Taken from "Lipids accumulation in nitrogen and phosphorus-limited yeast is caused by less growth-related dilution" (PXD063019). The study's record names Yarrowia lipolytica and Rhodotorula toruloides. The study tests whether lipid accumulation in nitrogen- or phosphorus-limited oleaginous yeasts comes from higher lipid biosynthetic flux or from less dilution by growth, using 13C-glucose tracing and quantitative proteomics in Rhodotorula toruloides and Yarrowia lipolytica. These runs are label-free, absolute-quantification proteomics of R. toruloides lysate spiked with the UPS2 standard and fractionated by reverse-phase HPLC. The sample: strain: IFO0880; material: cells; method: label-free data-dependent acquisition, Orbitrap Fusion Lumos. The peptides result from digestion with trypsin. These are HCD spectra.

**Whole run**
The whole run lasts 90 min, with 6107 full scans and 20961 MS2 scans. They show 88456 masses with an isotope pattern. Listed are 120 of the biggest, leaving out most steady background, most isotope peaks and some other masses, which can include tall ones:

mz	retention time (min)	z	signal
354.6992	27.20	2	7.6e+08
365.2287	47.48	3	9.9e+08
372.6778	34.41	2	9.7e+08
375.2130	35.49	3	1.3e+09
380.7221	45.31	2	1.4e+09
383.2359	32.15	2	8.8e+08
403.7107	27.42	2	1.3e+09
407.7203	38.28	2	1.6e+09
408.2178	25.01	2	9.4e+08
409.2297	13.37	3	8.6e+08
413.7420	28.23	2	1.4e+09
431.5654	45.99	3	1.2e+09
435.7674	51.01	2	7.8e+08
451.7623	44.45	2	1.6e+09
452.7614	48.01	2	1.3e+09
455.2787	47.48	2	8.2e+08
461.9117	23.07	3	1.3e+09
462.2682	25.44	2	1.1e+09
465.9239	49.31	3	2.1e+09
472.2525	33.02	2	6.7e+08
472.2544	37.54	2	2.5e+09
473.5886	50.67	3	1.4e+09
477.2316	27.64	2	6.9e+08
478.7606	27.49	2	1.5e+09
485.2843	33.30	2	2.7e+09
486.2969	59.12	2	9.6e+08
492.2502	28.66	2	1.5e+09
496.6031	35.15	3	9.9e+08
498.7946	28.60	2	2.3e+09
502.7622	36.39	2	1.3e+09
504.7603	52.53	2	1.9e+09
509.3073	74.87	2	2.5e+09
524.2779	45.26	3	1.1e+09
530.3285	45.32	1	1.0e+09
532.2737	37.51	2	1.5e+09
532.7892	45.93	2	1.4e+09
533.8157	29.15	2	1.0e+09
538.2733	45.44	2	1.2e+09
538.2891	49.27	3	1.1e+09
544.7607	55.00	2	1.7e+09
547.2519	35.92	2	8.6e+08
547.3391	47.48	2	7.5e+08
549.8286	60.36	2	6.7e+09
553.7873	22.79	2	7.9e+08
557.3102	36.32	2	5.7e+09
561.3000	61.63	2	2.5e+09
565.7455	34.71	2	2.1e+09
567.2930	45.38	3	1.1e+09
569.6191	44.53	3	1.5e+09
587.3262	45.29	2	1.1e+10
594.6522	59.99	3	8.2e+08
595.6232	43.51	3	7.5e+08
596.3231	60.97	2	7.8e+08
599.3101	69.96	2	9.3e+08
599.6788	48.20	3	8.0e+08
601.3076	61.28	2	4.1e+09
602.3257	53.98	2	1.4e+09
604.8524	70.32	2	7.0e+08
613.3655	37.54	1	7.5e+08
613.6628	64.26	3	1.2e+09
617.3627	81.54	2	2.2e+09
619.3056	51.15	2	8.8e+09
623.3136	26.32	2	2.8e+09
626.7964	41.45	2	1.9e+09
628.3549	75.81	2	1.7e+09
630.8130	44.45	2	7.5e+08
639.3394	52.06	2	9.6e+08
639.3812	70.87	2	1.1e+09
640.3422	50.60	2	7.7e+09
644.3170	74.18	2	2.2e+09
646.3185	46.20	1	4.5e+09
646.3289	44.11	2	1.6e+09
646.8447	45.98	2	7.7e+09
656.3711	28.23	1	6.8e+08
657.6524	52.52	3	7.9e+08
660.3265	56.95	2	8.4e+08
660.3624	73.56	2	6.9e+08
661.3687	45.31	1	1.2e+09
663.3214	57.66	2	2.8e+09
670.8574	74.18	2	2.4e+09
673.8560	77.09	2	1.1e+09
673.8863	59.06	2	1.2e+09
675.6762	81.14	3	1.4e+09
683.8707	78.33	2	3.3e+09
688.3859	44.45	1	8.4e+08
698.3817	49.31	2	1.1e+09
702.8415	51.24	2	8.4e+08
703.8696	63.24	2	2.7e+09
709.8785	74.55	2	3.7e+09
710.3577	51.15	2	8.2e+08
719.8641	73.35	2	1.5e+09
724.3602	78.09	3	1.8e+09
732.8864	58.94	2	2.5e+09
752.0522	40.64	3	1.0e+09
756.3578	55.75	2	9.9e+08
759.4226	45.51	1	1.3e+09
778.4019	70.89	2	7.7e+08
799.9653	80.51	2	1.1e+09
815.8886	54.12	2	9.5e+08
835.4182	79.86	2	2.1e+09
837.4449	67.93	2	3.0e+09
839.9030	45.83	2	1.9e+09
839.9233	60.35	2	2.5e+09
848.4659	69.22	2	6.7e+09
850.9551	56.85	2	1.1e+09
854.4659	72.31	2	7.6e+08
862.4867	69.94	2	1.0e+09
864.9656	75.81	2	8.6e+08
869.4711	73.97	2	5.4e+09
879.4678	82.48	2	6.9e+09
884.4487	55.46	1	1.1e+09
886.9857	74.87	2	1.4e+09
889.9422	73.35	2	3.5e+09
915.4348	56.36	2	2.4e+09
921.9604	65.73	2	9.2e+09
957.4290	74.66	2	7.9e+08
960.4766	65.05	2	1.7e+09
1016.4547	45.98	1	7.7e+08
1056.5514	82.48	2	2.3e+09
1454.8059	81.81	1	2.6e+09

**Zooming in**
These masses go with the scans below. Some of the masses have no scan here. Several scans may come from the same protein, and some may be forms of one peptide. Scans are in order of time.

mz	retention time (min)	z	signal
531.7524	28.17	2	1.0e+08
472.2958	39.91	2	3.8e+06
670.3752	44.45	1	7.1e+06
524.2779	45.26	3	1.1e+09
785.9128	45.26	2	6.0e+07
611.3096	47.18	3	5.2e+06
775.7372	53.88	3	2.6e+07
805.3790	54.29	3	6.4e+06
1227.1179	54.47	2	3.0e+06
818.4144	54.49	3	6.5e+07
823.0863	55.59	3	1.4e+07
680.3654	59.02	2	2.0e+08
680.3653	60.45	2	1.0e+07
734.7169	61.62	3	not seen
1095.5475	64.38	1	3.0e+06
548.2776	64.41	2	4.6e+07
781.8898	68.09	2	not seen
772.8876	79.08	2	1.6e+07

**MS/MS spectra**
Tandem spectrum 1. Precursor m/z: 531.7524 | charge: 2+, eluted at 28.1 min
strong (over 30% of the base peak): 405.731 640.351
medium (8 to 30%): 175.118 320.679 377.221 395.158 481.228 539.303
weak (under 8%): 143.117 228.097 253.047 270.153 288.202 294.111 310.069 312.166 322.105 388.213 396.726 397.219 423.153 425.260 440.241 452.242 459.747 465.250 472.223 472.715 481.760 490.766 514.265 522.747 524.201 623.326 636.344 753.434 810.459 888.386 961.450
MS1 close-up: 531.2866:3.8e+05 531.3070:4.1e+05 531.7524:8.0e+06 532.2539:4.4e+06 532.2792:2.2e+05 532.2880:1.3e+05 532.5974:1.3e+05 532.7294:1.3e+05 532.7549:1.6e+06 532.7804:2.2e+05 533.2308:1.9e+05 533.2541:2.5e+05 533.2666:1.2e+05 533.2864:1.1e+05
Candidate sequences:
  TC(triox)GLTNHIR (0.90)
Interpreted peaks: y1 = 175.118 | y2 = 288.202 | y3 = 425.260 | y4 = 539.303 | y4++ = 270.153 | y5 = 640.351 | y5++ = 320.679 | y6 = 753.434 | y6++ = 377.221 | y7 = 810.459 | y7++ = 405.731 | y8 = 961.450 | y8++ = 481.228 | b2 = 253.047 | b3 = 310.069 | b4 = 423.153 | b5 = 524.201 | b8 = 888.386 | y5-NH3 = 623.326 | y5-NH3++ = 312.166 | y7-H2O++ = 396.726 | y7-NH3++ = 397.219 | y8-H2O++ = 472.223 | y8-NH3++ = 472.715 | a4 = 395.158 | parent-H2O++ = 522.747 | internal C(triox)GL = 322.105

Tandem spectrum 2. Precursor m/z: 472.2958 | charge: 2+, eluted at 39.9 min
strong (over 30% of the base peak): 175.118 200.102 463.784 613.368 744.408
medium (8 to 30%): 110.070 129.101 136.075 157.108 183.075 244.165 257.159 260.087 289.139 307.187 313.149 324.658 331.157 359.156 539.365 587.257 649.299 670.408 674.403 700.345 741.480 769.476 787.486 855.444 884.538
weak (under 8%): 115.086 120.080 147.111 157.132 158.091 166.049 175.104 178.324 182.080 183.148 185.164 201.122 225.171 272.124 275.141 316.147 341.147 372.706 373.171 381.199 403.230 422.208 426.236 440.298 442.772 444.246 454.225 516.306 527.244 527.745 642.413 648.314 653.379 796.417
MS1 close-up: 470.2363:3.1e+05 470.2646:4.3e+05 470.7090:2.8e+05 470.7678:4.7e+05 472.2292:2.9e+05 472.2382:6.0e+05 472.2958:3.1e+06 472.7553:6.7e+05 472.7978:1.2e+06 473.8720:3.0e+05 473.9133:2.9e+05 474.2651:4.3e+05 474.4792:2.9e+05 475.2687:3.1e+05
Candidate sequences:
  RLAVVMVR (0.95)
Interpreted peaks: y1 = 175.118 | y6 = 674.403 | y7 = 787.486 | b4 = 440.298 | b5 = 539.365 | b6 = 670.408 | b7 = 769.476 | y1-H2O = 157.108 | y1-NH3 = 158.091 | y2-NH3 = 257.159 | b6-NH3 = 653.379 | a6 = 642.413 | a7 = 741.480 | parent-NH3++ = 463.784

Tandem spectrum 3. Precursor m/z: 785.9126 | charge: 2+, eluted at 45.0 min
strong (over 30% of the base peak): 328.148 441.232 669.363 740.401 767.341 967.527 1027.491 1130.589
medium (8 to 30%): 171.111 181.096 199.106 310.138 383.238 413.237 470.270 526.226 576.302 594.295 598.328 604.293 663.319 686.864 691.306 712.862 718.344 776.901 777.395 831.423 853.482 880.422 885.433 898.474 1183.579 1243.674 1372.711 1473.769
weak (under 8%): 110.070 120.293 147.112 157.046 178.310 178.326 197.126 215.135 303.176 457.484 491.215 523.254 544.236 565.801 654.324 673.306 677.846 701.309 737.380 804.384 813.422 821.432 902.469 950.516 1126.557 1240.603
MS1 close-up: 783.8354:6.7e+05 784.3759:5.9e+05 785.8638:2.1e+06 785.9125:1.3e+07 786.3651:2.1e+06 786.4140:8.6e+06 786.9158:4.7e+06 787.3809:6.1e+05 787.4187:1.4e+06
Candidate sequences:
  PTEIYNLAAQSHVK (0.99)
Interpreted peaks: y1 = 147.112 | y3 = 383.238 | y4 = 470.270 | y5 = 598.328 | y6 = 669.363 | y7 = 740.401 | y8 = 853.482 | y9 = 967.527 | y10 = 1130.589 | y10++ = 565.801 | y11 = 1243.674 | y12 = 1372.711 | y12++ = 686.864 | y13 = 1473.769 | y13++ = 737.380 | b2 = 199.106 | b3 = 328.148 | b4 = 441.232 | b5 = 604.293 | b6 = 718.344 | b7 = 831.423 | b8 = 902.469 | b12++ = 663.319 | b13++ = 712.862 | y9-NH3 = 950.516 | y12-H2O++ = 677.846 | b2-H2O = 181.096 | b3-H2O = 310.138 | b6-NH3 = 701.309 | b7-H2O = 813.422 | b8-NH3 = 885.433 | b12-H2O++ = 654.324 | a2 = 171.111 | a4 = 413.237 | a5 = 576.302 | parent-H2O++ = 776.901 | parent-NH3++ = 777.395 | imm H = 110.070

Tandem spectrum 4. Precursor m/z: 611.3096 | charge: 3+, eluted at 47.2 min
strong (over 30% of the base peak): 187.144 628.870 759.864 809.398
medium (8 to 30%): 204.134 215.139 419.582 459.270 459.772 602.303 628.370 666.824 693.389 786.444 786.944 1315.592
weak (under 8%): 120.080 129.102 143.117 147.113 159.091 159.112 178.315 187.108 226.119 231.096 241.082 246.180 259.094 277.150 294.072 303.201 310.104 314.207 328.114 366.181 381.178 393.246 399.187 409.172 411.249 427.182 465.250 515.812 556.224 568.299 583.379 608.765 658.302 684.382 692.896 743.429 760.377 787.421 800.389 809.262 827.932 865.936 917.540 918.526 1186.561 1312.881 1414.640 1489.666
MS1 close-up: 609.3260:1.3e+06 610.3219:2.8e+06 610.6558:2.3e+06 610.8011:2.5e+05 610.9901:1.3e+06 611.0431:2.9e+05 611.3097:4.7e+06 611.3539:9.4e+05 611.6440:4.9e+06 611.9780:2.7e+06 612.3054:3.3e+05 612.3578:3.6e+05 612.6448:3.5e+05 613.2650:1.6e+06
Candidate sequences:
  TIVWEGERDTVNEVGK (0.99)
Interpreted peaks: y1 = 147.113 | y2 = 204.134 | y3 = 303.201 | y11++ = 602.303 | y12++ = 666.824 | y13++ = 759.864 | y14++ = 809.398 | y15++ = 865.936 | b2 = 215.139 | b3 = 314.207 | y1-H2O = 129.102 | y2-NH3 = 187.108 | y11-NH3 = 1186.561 | y14-H2O++ = 800.389 | a2 = 187.144 | imm W = 159.091

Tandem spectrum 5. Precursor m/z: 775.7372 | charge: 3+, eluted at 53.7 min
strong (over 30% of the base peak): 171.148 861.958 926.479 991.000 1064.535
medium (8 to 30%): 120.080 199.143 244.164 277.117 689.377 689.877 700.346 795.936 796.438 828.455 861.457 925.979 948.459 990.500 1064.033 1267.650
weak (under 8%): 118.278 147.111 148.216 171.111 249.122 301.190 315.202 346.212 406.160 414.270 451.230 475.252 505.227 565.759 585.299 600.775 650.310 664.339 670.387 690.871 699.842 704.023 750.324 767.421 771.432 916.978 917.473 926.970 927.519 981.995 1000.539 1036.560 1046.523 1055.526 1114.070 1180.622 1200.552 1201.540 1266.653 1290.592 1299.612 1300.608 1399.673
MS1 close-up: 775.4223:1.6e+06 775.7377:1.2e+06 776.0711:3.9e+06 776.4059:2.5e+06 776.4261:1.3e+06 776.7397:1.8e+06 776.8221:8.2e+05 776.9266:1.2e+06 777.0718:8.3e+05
Candidate sequences:
  VVFEEMGRPPANAVGTGAQVAPK (0.99)
Interpreted peaks: y1 = 147.111 | y2 = 244.164 | y3 = 315.202 | y4 = 414.270 | y7 = 670.387 | y8 = 771.432 | y9 = 828.455 | y10 = 927.519 | y15++ = 689.377 | y16++ = 767.421 | y17++ = 795.936 | y18++ = 861.457 | y19++ = 925.979 | y20++ = 990.500 | y21++ = 1064.033 | b2 = 199.143 | b3 = 346.212 | b4 = 475.252 | b8 = 948.459 | b13++ = 699.842 | y19-H2O++ = 916.978 | y19-NH3++ = 917.473 | y20-NH3++ = 981.995 | y21-NH3++ = 1055.526 | a2 = 171.148 | internal AV = 171.111 | internal FE-CO = 249.122 | internal FE = 277.117 | internal FEE = 406.160 | internal PPANA = 451.230 | internal VFEE = 505.227 | imm F = 120.080 | y15++ isotope = 689.877 | b13++ isotope = 700.346 | y17++ isotope = 796.438 | y18++ isotope = 861.958 | y19++ isotope = 926.479

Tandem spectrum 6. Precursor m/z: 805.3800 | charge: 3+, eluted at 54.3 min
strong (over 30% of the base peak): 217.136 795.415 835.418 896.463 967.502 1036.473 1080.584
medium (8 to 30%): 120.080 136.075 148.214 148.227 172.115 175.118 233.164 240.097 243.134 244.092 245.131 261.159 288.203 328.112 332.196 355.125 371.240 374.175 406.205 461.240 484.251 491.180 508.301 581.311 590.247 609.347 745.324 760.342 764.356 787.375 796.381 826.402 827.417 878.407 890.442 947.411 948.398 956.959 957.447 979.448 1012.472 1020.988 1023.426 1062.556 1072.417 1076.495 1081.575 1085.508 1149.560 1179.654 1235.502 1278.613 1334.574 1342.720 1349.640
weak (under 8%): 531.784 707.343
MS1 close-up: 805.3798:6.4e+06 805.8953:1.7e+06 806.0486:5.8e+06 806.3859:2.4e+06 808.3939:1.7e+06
Candidate sequences:
  MLQ(deam)QDQPDDYVLATGETHPVR (0.98)
Interpreted peaks: y1 = 175.118 | y3 = 371.240 | y4 = 508.301 | y5 = 609.347 | y7 = 795.415 | y8 = 896.463 | y9 = 967.502 | y9++ = 484.251 | y10 = 1080.584 | y11 = 1179.654 | y12 = 1342.720 | y15++ = 835.418 | y17++ = 956.959 | y18++ = 1020.988 | y19++ = 1085.508 | b2 = 245.131 | b3 = 374.175 | b6 = 745.324 | b9 = 1072.417 | b10 = 1235.502 | b11 = 1334.574 | y10-H2O++ = 531.784 | y15-H2O++ = 826.402 | y16-H2O++ = 890.442 | y18-NH3++ = 1012.472 | y19-H2O++ = 1076.495 | a2 = 217.136 | internal LQ(deam) = 243.134 | internal QD = 244.092 | internal PDDY = 491.180 | internal PDDYV = 590.247 | imm Y = 136.075

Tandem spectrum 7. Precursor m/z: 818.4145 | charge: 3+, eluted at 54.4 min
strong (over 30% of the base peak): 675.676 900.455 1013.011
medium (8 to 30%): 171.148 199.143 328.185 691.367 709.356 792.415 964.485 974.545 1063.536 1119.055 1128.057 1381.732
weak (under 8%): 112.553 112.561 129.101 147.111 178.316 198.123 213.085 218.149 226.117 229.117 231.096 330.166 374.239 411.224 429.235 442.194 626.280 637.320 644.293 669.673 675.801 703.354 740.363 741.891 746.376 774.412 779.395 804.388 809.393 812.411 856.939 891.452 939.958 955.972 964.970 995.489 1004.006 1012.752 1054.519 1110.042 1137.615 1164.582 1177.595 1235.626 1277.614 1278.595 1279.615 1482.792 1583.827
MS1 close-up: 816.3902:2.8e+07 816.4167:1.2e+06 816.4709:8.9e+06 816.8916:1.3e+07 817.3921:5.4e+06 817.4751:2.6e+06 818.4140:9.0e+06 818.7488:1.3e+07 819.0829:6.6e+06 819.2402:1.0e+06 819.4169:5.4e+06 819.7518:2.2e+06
Candidate sequences:
  VVETPQSETTPFYPRSPYGVAK (0.99)
Interpreted peaks: y1 = 147.111 | y2 = 218.149 | y4 = 374.239 | y9 = 974.545 | y10 = 1137.615 | y12 = 1381.732 | y12++ = 691.367 | y13 = 1482.792 | y13++ = 741.891 | y14 = 1583.827 | y14++ = 792.415 | y15++ = 856.939 | y16++ = 900.455 | y17++ = 964.485 | y18++ = 1013.011 | y19++ = 1063.536 | y19+++ = 709.356 | y20++ = 1128.057 | y21++ = 1177.595 | b2 = 199.143 | b3 = 328.185 | b4 = 429.235 | y16-H2O++ = 891.452 | y17-NH3++ = 955.972 | y18-H2O++ = 1004.006 | y20-H2O++ = 1119.055 | b4-H2O = 411.224 | b6-NH3 = 637.320 | b10-H2O = 1054.519 | b20-NH3++ = 1110.042 | a2 = 171.148 | parent-H2O+++ = 812.411 | internal PQ-CO = 198.123 | internal PQ = 226.117 | internal VE = 229.117 | internal VET = 330.166 | internal PQSE = 442.194 | internal PQSETT = 644.293

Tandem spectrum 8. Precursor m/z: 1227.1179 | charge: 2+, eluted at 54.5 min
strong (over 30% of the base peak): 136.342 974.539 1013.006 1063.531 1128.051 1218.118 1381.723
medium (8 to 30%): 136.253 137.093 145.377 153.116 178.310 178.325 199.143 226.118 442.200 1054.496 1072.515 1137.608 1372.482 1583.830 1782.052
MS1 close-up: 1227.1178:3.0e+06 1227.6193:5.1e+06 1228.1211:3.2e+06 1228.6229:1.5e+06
The same neutral mass as scan 7, in a different charge state and at about the same time. Recurring here: that scan's b2, y9, y10, y12, y14, y18++, y19++ and y20++.
Candidate sequences:
  VVETPQSETTPFYPRSPYGVAK (0.90)
Interpreted peaks: y9 = 974.539 | y10 = 1137.608 | y12 = 1381.723 | y14 = 1583.830 | y18++ = 1013.006 | y19++ = 1063.531 | y20++ = 1128.051 | b2 = 199.143 | b10 = 1072.515 | b10-H2O = 1054.496 | parent-H2O++ = 1218.118 | internal PQ = 226.118

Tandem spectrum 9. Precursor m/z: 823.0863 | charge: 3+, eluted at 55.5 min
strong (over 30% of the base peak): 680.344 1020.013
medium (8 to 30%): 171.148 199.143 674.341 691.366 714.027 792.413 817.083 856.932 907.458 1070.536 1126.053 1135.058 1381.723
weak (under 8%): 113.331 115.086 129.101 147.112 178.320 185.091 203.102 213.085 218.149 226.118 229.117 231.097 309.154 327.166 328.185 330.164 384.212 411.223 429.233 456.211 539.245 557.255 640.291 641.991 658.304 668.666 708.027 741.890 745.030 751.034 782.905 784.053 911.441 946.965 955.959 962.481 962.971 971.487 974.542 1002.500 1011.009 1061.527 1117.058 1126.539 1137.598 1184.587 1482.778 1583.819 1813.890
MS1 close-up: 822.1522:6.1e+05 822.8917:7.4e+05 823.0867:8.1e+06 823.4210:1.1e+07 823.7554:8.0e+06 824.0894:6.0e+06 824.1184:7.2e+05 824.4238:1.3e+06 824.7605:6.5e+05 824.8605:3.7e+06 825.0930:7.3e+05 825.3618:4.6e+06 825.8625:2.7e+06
Candidate sequences:
  VVETPQTETTPFYPRSPYGVAK (0.99)
Interpreted peaks: y1 = 147.112 | y2 = 218.149 | y9 = 974.542 | y10 = 1137.598 | y12 = 1381.723 | y12++ = 691.366 | y13 = 1482.778 | y13++ = 741.890 | y14 = 1583.819 | y14++ = 792.413 | y15++ = 856.932 | y16++ = 907.458 | y17++ = 971.487 | y18++ = 1020.013 | y19++ = 1070.536 | y19+++ = 714.027 | y20++ = 1135.058 | y21++ = 1184.587 | b2 = 199.143 | b3 = 328.185 | b4 = 429.233 | y1-H2O = 129.101 | y17-H2O++ = 962.481 | y17-NH3++ = 962.971 | y18-H2O++ = 1011.009 | y19-H2O++ = 1061.527 | y20-H2O++ = 1126.053 | y20-NH3++ = 1126.539 | b4-H2O = 411.223 | a2 = 171.148 | parent-H2O+++ = 817.083 | internal SP = 185.091 | internal TT = 203.102 | internal ET-H2O = 213.085 | internal PQ = 226.118 | internal VE = 229.117 | internal ET = 231.097 | internal TPQ-H2O = 309.154 | internal TPQ = 327.166 | internal VET = 330.164 | internal ETPQ = 456.211 | internal PQTET = 557.255 | internal PQTETT = 658.304

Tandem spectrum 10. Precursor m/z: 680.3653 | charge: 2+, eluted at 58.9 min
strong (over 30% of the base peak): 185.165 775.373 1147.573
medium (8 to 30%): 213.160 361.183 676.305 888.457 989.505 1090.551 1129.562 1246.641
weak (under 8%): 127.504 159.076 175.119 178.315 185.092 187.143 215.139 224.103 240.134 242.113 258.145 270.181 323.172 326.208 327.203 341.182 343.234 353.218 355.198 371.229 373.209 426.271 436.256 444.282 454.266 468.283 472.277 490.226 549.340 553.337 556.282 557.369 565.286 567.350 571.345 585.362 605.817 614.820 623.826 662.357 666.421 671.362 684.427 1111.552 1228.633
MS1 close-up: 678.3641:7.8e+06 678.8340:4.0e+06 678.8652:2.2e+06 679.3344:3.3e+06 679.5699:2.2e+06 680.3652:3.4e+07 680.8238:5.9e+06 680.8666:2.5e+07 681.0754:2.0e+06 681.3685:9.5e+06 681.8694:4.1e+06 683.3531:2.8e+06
Candidate sequences:
  IVGTTIVWEGER (0.99)
Interpreted peaks: y1 = 175.119 | y3 = 361.183 | y4 = 490.226 | y5 = 676.305 | y6 = 775.373 | y7 = 888.457 | y8 = 989.505 | y9 = 1090.551 | y10 = 1147.573 | y11 = 1246.641 | y11++ = 623.826 | b2 = 213.160 | b3 = 270.181 | b4 = 371.229 | b5 = 472.277 | b6 = 585.362 | b7 = 684.427 | y10-H2O = 1129.562 | y10-H2O++ = 565.286 | y11-H2O = 1228.633 | y11-H2O++ = 614.820 | b4-H2O = 353.218 | b5-H2O = 454.266 | b6-H2O = 567.350 | b7-H2O = 666.421 | a2 = 185.165 | a4 = 343.234 | a5 = 444.282 | a6 = 557.369 | parent-H2O++ = 671.362 | internal GT = 159.076 | internal TI-CO = 187.143 | internal TI = 215.139 | internal VGT-H2O = 240.134 | internal VGT = 258.145 | internal GTTI = 373.209

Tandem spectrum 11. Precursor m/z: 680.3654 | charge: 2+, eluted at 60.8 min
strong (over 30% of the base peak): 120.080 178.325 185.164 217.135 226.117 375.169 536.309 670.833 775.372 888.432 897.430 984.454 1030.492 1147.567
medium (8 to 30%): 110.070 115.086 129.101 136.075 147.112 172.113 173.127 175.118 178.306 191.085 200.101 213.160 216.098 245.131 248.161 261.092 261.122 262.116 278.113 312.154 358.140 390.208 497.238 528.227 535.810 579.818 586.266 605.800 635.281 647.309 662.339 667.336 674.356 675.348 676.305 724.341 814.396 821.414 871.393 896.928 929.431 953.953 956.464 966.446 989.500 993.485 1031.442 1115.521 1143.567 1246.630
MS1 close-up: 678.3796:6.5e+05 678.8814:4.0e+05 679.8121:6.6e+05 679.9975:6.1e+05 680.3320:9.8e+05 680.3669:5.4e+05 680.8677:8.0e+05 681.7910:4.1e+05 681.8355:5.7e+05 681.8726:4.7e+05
Same precursor as scan 10, but 2 min later. Recurring here: scan 10's b2, y1, y5, y6, y8, y10 and y11.
Candidate sequences:
  IVGTTIVWEGER (0.99)
Interpreted peaks: y1 = 175.118 | y5 = 676.305 | y6 = 775.372 | y8 = 989.500 | y10 = 1147.567 | y11 = 1246.630 | b2 = 213.160 | a2 = 185.164

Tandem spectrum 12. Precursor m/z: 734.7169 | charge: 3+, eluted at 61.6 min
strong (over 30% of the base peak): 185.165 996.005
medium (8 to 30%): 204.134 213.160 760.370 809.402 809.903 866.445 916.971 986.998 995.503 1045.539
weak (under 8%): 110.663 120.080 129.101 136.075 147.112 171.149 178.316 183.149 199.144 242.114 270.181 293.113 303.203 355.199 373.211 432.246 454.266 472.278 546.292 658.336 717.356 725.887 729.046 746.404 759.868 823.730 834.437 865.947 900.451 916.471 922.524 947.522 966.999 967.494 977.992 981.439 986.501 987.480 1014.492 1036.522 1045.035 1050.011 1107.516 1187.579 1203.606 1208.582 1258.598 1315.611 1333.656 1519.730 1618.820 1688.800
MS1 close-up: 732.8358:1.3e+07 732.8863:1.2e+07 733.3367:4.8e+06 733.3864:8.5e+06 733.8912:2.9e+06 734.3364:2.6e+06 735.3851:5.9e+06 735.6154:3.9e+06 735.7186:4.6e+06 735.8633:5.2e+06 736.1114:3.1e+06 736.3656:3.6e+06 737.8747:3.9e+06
Relative to scan 4, this peptide measures about 370.22 Da heavier. Shared peaks include that scan's y1, y2, y3, y13++, y14++ and y15++.
Candidate sequences:
  IVGTTIVWEGERDTVNEVGK (0.99)
Interpreted peaks: y1 = 147.112 | y2 = 204.134 | y3 = 303.203 | y4 = 432.246 | y5 = 546.292 | y7 = 746.404 | y11 = 1203.606 | y13++ = 759.868 | y14++ = 809.402 | y15++ = 865.947 | y16++ = 916.471 | y17++ = 966.999 | y18++ = 995.503 | y19++ = 1045.035 | b2 = 213.160 | b3 = 270.181 | b5 = 472.278 | y1-H2O = 129.101 | y12-NH3 = 1315.611 | y18-H2O++ = 986.501 | y18-NH3++ = 986.998 | y19-NH3++ = 1036.522 | b5-H2O = 454.266 | a2 = 185.165 | parent-NH3+++ = 729.046 | internal GTTI = 373.211 | y13++ isotope = 760.370 | y14++ isotope = 809.903

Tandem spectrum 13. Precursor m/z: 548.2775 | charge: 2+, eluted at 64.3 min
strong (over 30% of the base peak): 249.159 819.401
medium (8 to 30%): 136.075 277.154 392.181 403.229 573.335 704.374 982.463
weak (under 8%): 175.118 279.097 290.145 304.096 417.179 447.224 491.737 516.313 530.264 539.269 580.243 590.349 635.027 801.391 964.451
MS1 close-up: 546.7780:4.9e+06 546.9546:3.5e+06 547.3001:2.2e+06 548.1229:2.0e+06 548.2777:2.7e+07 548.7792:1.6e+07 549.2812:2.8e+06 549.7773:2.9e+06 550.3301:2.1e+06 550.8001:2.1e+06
Candidate sequences:
  LYDMGILDR (0.99)
Interpreted peaks: y1 = 175.118 | y2 = 290.145 | y3 = 403.229 | y4 = 516.313 | y5 = 573.335 | y6 = 704.374 | y7 = 819.401 | y8 = 982.463 | y8++ = 491.737 | b2 = 277.154 | b3 = 392.181 | b5 = 580.243 | y7-H2O = 801.391 | y8-H2O = 964.451 | a2 = 249.159 | parent-H2O++ = 539.269 | internal YD = 279.097 | internal DMG = 304.096 | internal DMGI = 417.179 | imm Y = 136.075

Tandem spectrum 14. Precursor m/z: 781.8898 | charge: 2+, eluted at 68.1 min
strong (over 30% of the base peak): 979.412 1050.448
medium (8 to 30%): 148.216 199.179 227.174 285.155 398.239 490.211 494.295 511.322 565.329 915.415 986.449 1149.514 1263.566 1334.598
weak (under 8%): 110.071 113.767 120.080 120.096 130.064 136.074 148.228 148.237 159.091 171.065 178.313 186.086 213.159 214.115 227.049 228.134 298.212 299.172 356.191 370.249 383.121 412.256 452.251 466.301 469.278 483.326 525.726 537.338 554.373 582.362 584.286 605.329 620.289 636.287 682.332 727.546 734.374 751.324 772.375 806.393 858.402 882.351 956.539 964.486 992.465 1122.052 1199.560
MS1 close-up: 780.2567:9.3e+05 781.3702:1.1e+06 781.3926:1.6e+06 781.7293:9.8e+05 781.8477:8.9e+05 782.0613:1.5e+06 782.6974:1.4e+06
Candidate sequences:
  LLANVAPMDWM(ox)QR via the M+2 peak (0.75)
  LLANVAPMDW(ox)MQR via the M+2 peak (0.10)
  LLANVAPM(ox)DWMQR via the M+2 peak (0.10)
Interpreted peaks (best match): y4 = 636.287 | y5 = 751.324 | y6 = 882.351 | y7 = 979.412 | y7++ = 490.211 | y8 = 1050.448 | y8++ = 525.726 | y9 = 1149.514 | y10 = 1263.566 | y11 = 1334.598 | b2 = 227.174 | b3 = 298.212 | b4 = 412.256 | b5 = 511.322 | b6 = 582.362 | y7-CH4SO = 915.415 | y8-CH4SO = 986.449 | y10-CH4SO = 1199.560 | b5-NH3 = 494.295 | b6-NH3 = 565.329 | a2 = 199.179 | a5 = 483.326 | parent-NH3++ = 772.375 | internal AN = 186.086 | internal ANV = 285.155 | internal LAN = 299.172 | internal ANVA = 356.191 | internal LANV = 398.239 | imm W = 159.091

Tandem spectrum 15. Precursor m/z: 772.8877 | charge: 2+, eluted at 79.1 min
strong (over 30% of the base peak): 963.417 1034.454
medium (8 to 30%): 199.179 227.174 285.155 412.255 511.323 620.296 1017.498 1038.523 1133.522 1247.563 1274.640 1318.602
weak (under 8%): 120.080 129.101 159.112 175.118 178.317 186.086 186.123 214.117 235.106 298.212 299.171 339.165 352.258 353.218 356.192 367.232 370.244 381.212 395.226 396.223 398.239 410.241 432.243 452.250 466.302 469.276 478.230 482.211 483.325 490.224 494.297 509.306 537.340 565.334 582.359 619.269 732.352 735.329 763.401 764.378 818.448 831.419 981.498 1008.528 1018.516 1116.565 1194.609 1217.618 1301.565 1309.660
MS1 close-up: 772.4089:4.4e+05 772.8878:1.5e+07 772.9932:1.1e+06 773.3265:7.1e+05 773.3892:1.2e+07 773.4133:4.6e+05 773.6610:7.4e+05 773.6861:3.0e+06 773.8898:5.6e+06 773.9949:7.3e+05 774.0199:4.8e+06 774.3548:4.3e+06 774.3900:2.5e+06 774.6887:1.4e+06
Candidate sequences:
  LLANVAPMDWMQR (0.99)
Interpreted peaks: y1 = 175.118 | y4 = 620.296 | y5 = 735.329 | y7 = 963.417 | y7++ = 482.211 | y8 = 1034.454 | y9 = 1133.522 | y10 = 1247.563 | y11 = 1318.602 | b2 = 227.174 | b3 = 298.212 | b4 = 412.255 | b5 = 511.323 | b6 = 582.359 | y11-NH3 = 1301.565 | b4-NH3 = 395.226 | b5-NH3 = 494.297 | b6-NH3 = 565.334 | a2 = 199.179 | a5 = 483.325 | parent-NH3++ = 764.378 | internal AN = 186.086 | internal NV-CO = 186.123 | internal NV = 214.117 | internal ANV = 285.155 | internal LAN = 299.171 | internal ANVA = 356.192 | internal LANV = 398.239

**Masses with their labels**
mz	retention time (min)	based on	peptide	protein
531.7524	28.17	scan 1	TC(triox)GLTNHIR	GDP-mannose 4,6 dehydratase (A0A2S9ZYL1)
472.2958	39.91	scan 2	RLAVVMVR	U3 small nucleolar ribonucleoprotein protein IMP3 (A0A0K3CD76)
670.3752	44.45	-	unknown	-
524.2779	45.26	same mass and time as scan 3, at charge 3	PTEIYNLAAQSHVK	GDP-mannose 4,6 dehydratase (A0A2S9ZYL1)
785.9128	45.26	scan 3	PTEIYNLAAQSHVK	GDP-mannose 4,6 dehydratase (A0A2S9ZYL1)
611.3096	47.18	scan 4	TIVWEGERDTVNEVGK	GDP-mannose 4,6 dehydratase (A0A2S9ZYL1)
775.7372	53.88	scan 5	VVFEEMGRPPANAVGTGAQVAPK	BY PROTMAP: gi|472582692|gb|EMS20370.1| pentatricopeptide repeat protein [Rhodosporidium toruloides NP11] gi|647398986|emb|CDR43350.1| RHTO0S08e00386g1_1 [Rhodosporidium toruloides] (A0A0K3CD92)
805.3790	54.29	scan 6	MLQ(deam)QDQPDDYVLATGETHPVR	a variant or close relative of GDP-mannose 4,6 dehydratase (A0A2S9ZYL1)
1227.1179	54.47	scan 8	VVETPQSETTPFYPRSPYGVAK	GDP-mannose 4,6 dehydratase (A0A2S9ZYL1)
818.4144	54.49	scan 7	VVETPQSETTPFYPRSPYGVAK	GDP-mannose 4,6 dehydratase (A0A2S9ZYL1)
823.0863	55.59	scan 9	VVETPQTETTPFYPRSPYGVAK	a variant or close relative of GDP-mannose 4,6 dehydratase (A0A2S9ZYL1)
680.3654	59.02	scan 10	IVGTTIVWEGER	GDP-mannose 4,6 dehydratase (A0A2S9ZYL1)
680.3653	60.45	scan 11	IVGTTIVWEGER	GDP-mannose 4,6 dehydratase (A0A2S9ZYL1)
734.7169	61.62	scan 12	IVGTTIVWEGERDTVNEVGK	GDP-mannose 4,6 dehydratase (A0A2S9ZYL1)
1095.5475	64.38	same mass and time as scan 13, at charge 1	LYDMGILDR	U3 small nucleolar ribonucleoprotein protein IMP3 (A0A0K3CD76)
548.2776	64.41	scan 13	LYDMGILDR	U3 small nucleolar ribonucleoprotein protein IMP3 (A0A0K3CD76)
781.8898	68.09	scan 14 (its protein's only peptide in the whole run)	LLANVAPMDWM(ox)QR via the M+2 peak (site uncertain)	BY PROTMAP: gi|342321376|gb|EGU13310.1| Proteophosphoglycan ppg4 [Rhodotorula glutinis ATCC 204091] (A0A0K3CJ23) (rests on one peptide)
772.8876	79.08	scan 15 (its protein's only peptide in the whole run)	LLANVAPMDWMQR	BY PROTMAP: gi|342321376|gb|EGU13310.1| Proteophosphoglycan ppg4 [Rhodotorula glutinis ATCC 204091] (A0A0K3CJ23) (rests on one peptide)

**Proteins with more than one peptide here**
- Scans 1, 3, 4, 6, 7, 8, 9, 10, 11 and 12: 8 peptides of GDP-mannose 4,6 dehydratase (AAT19DRAFT_10989, A0A2S9ZYL1) or of its close relatives.
- Scans 2 and 13: 2 peptides of U3 small nucleolar ribonucleoprotein protein IMP3 (FGENESH: predicted gene_5.254, A0A0K3CD76). These scans cover residues 81-89 and 133-140 of its 227 residues.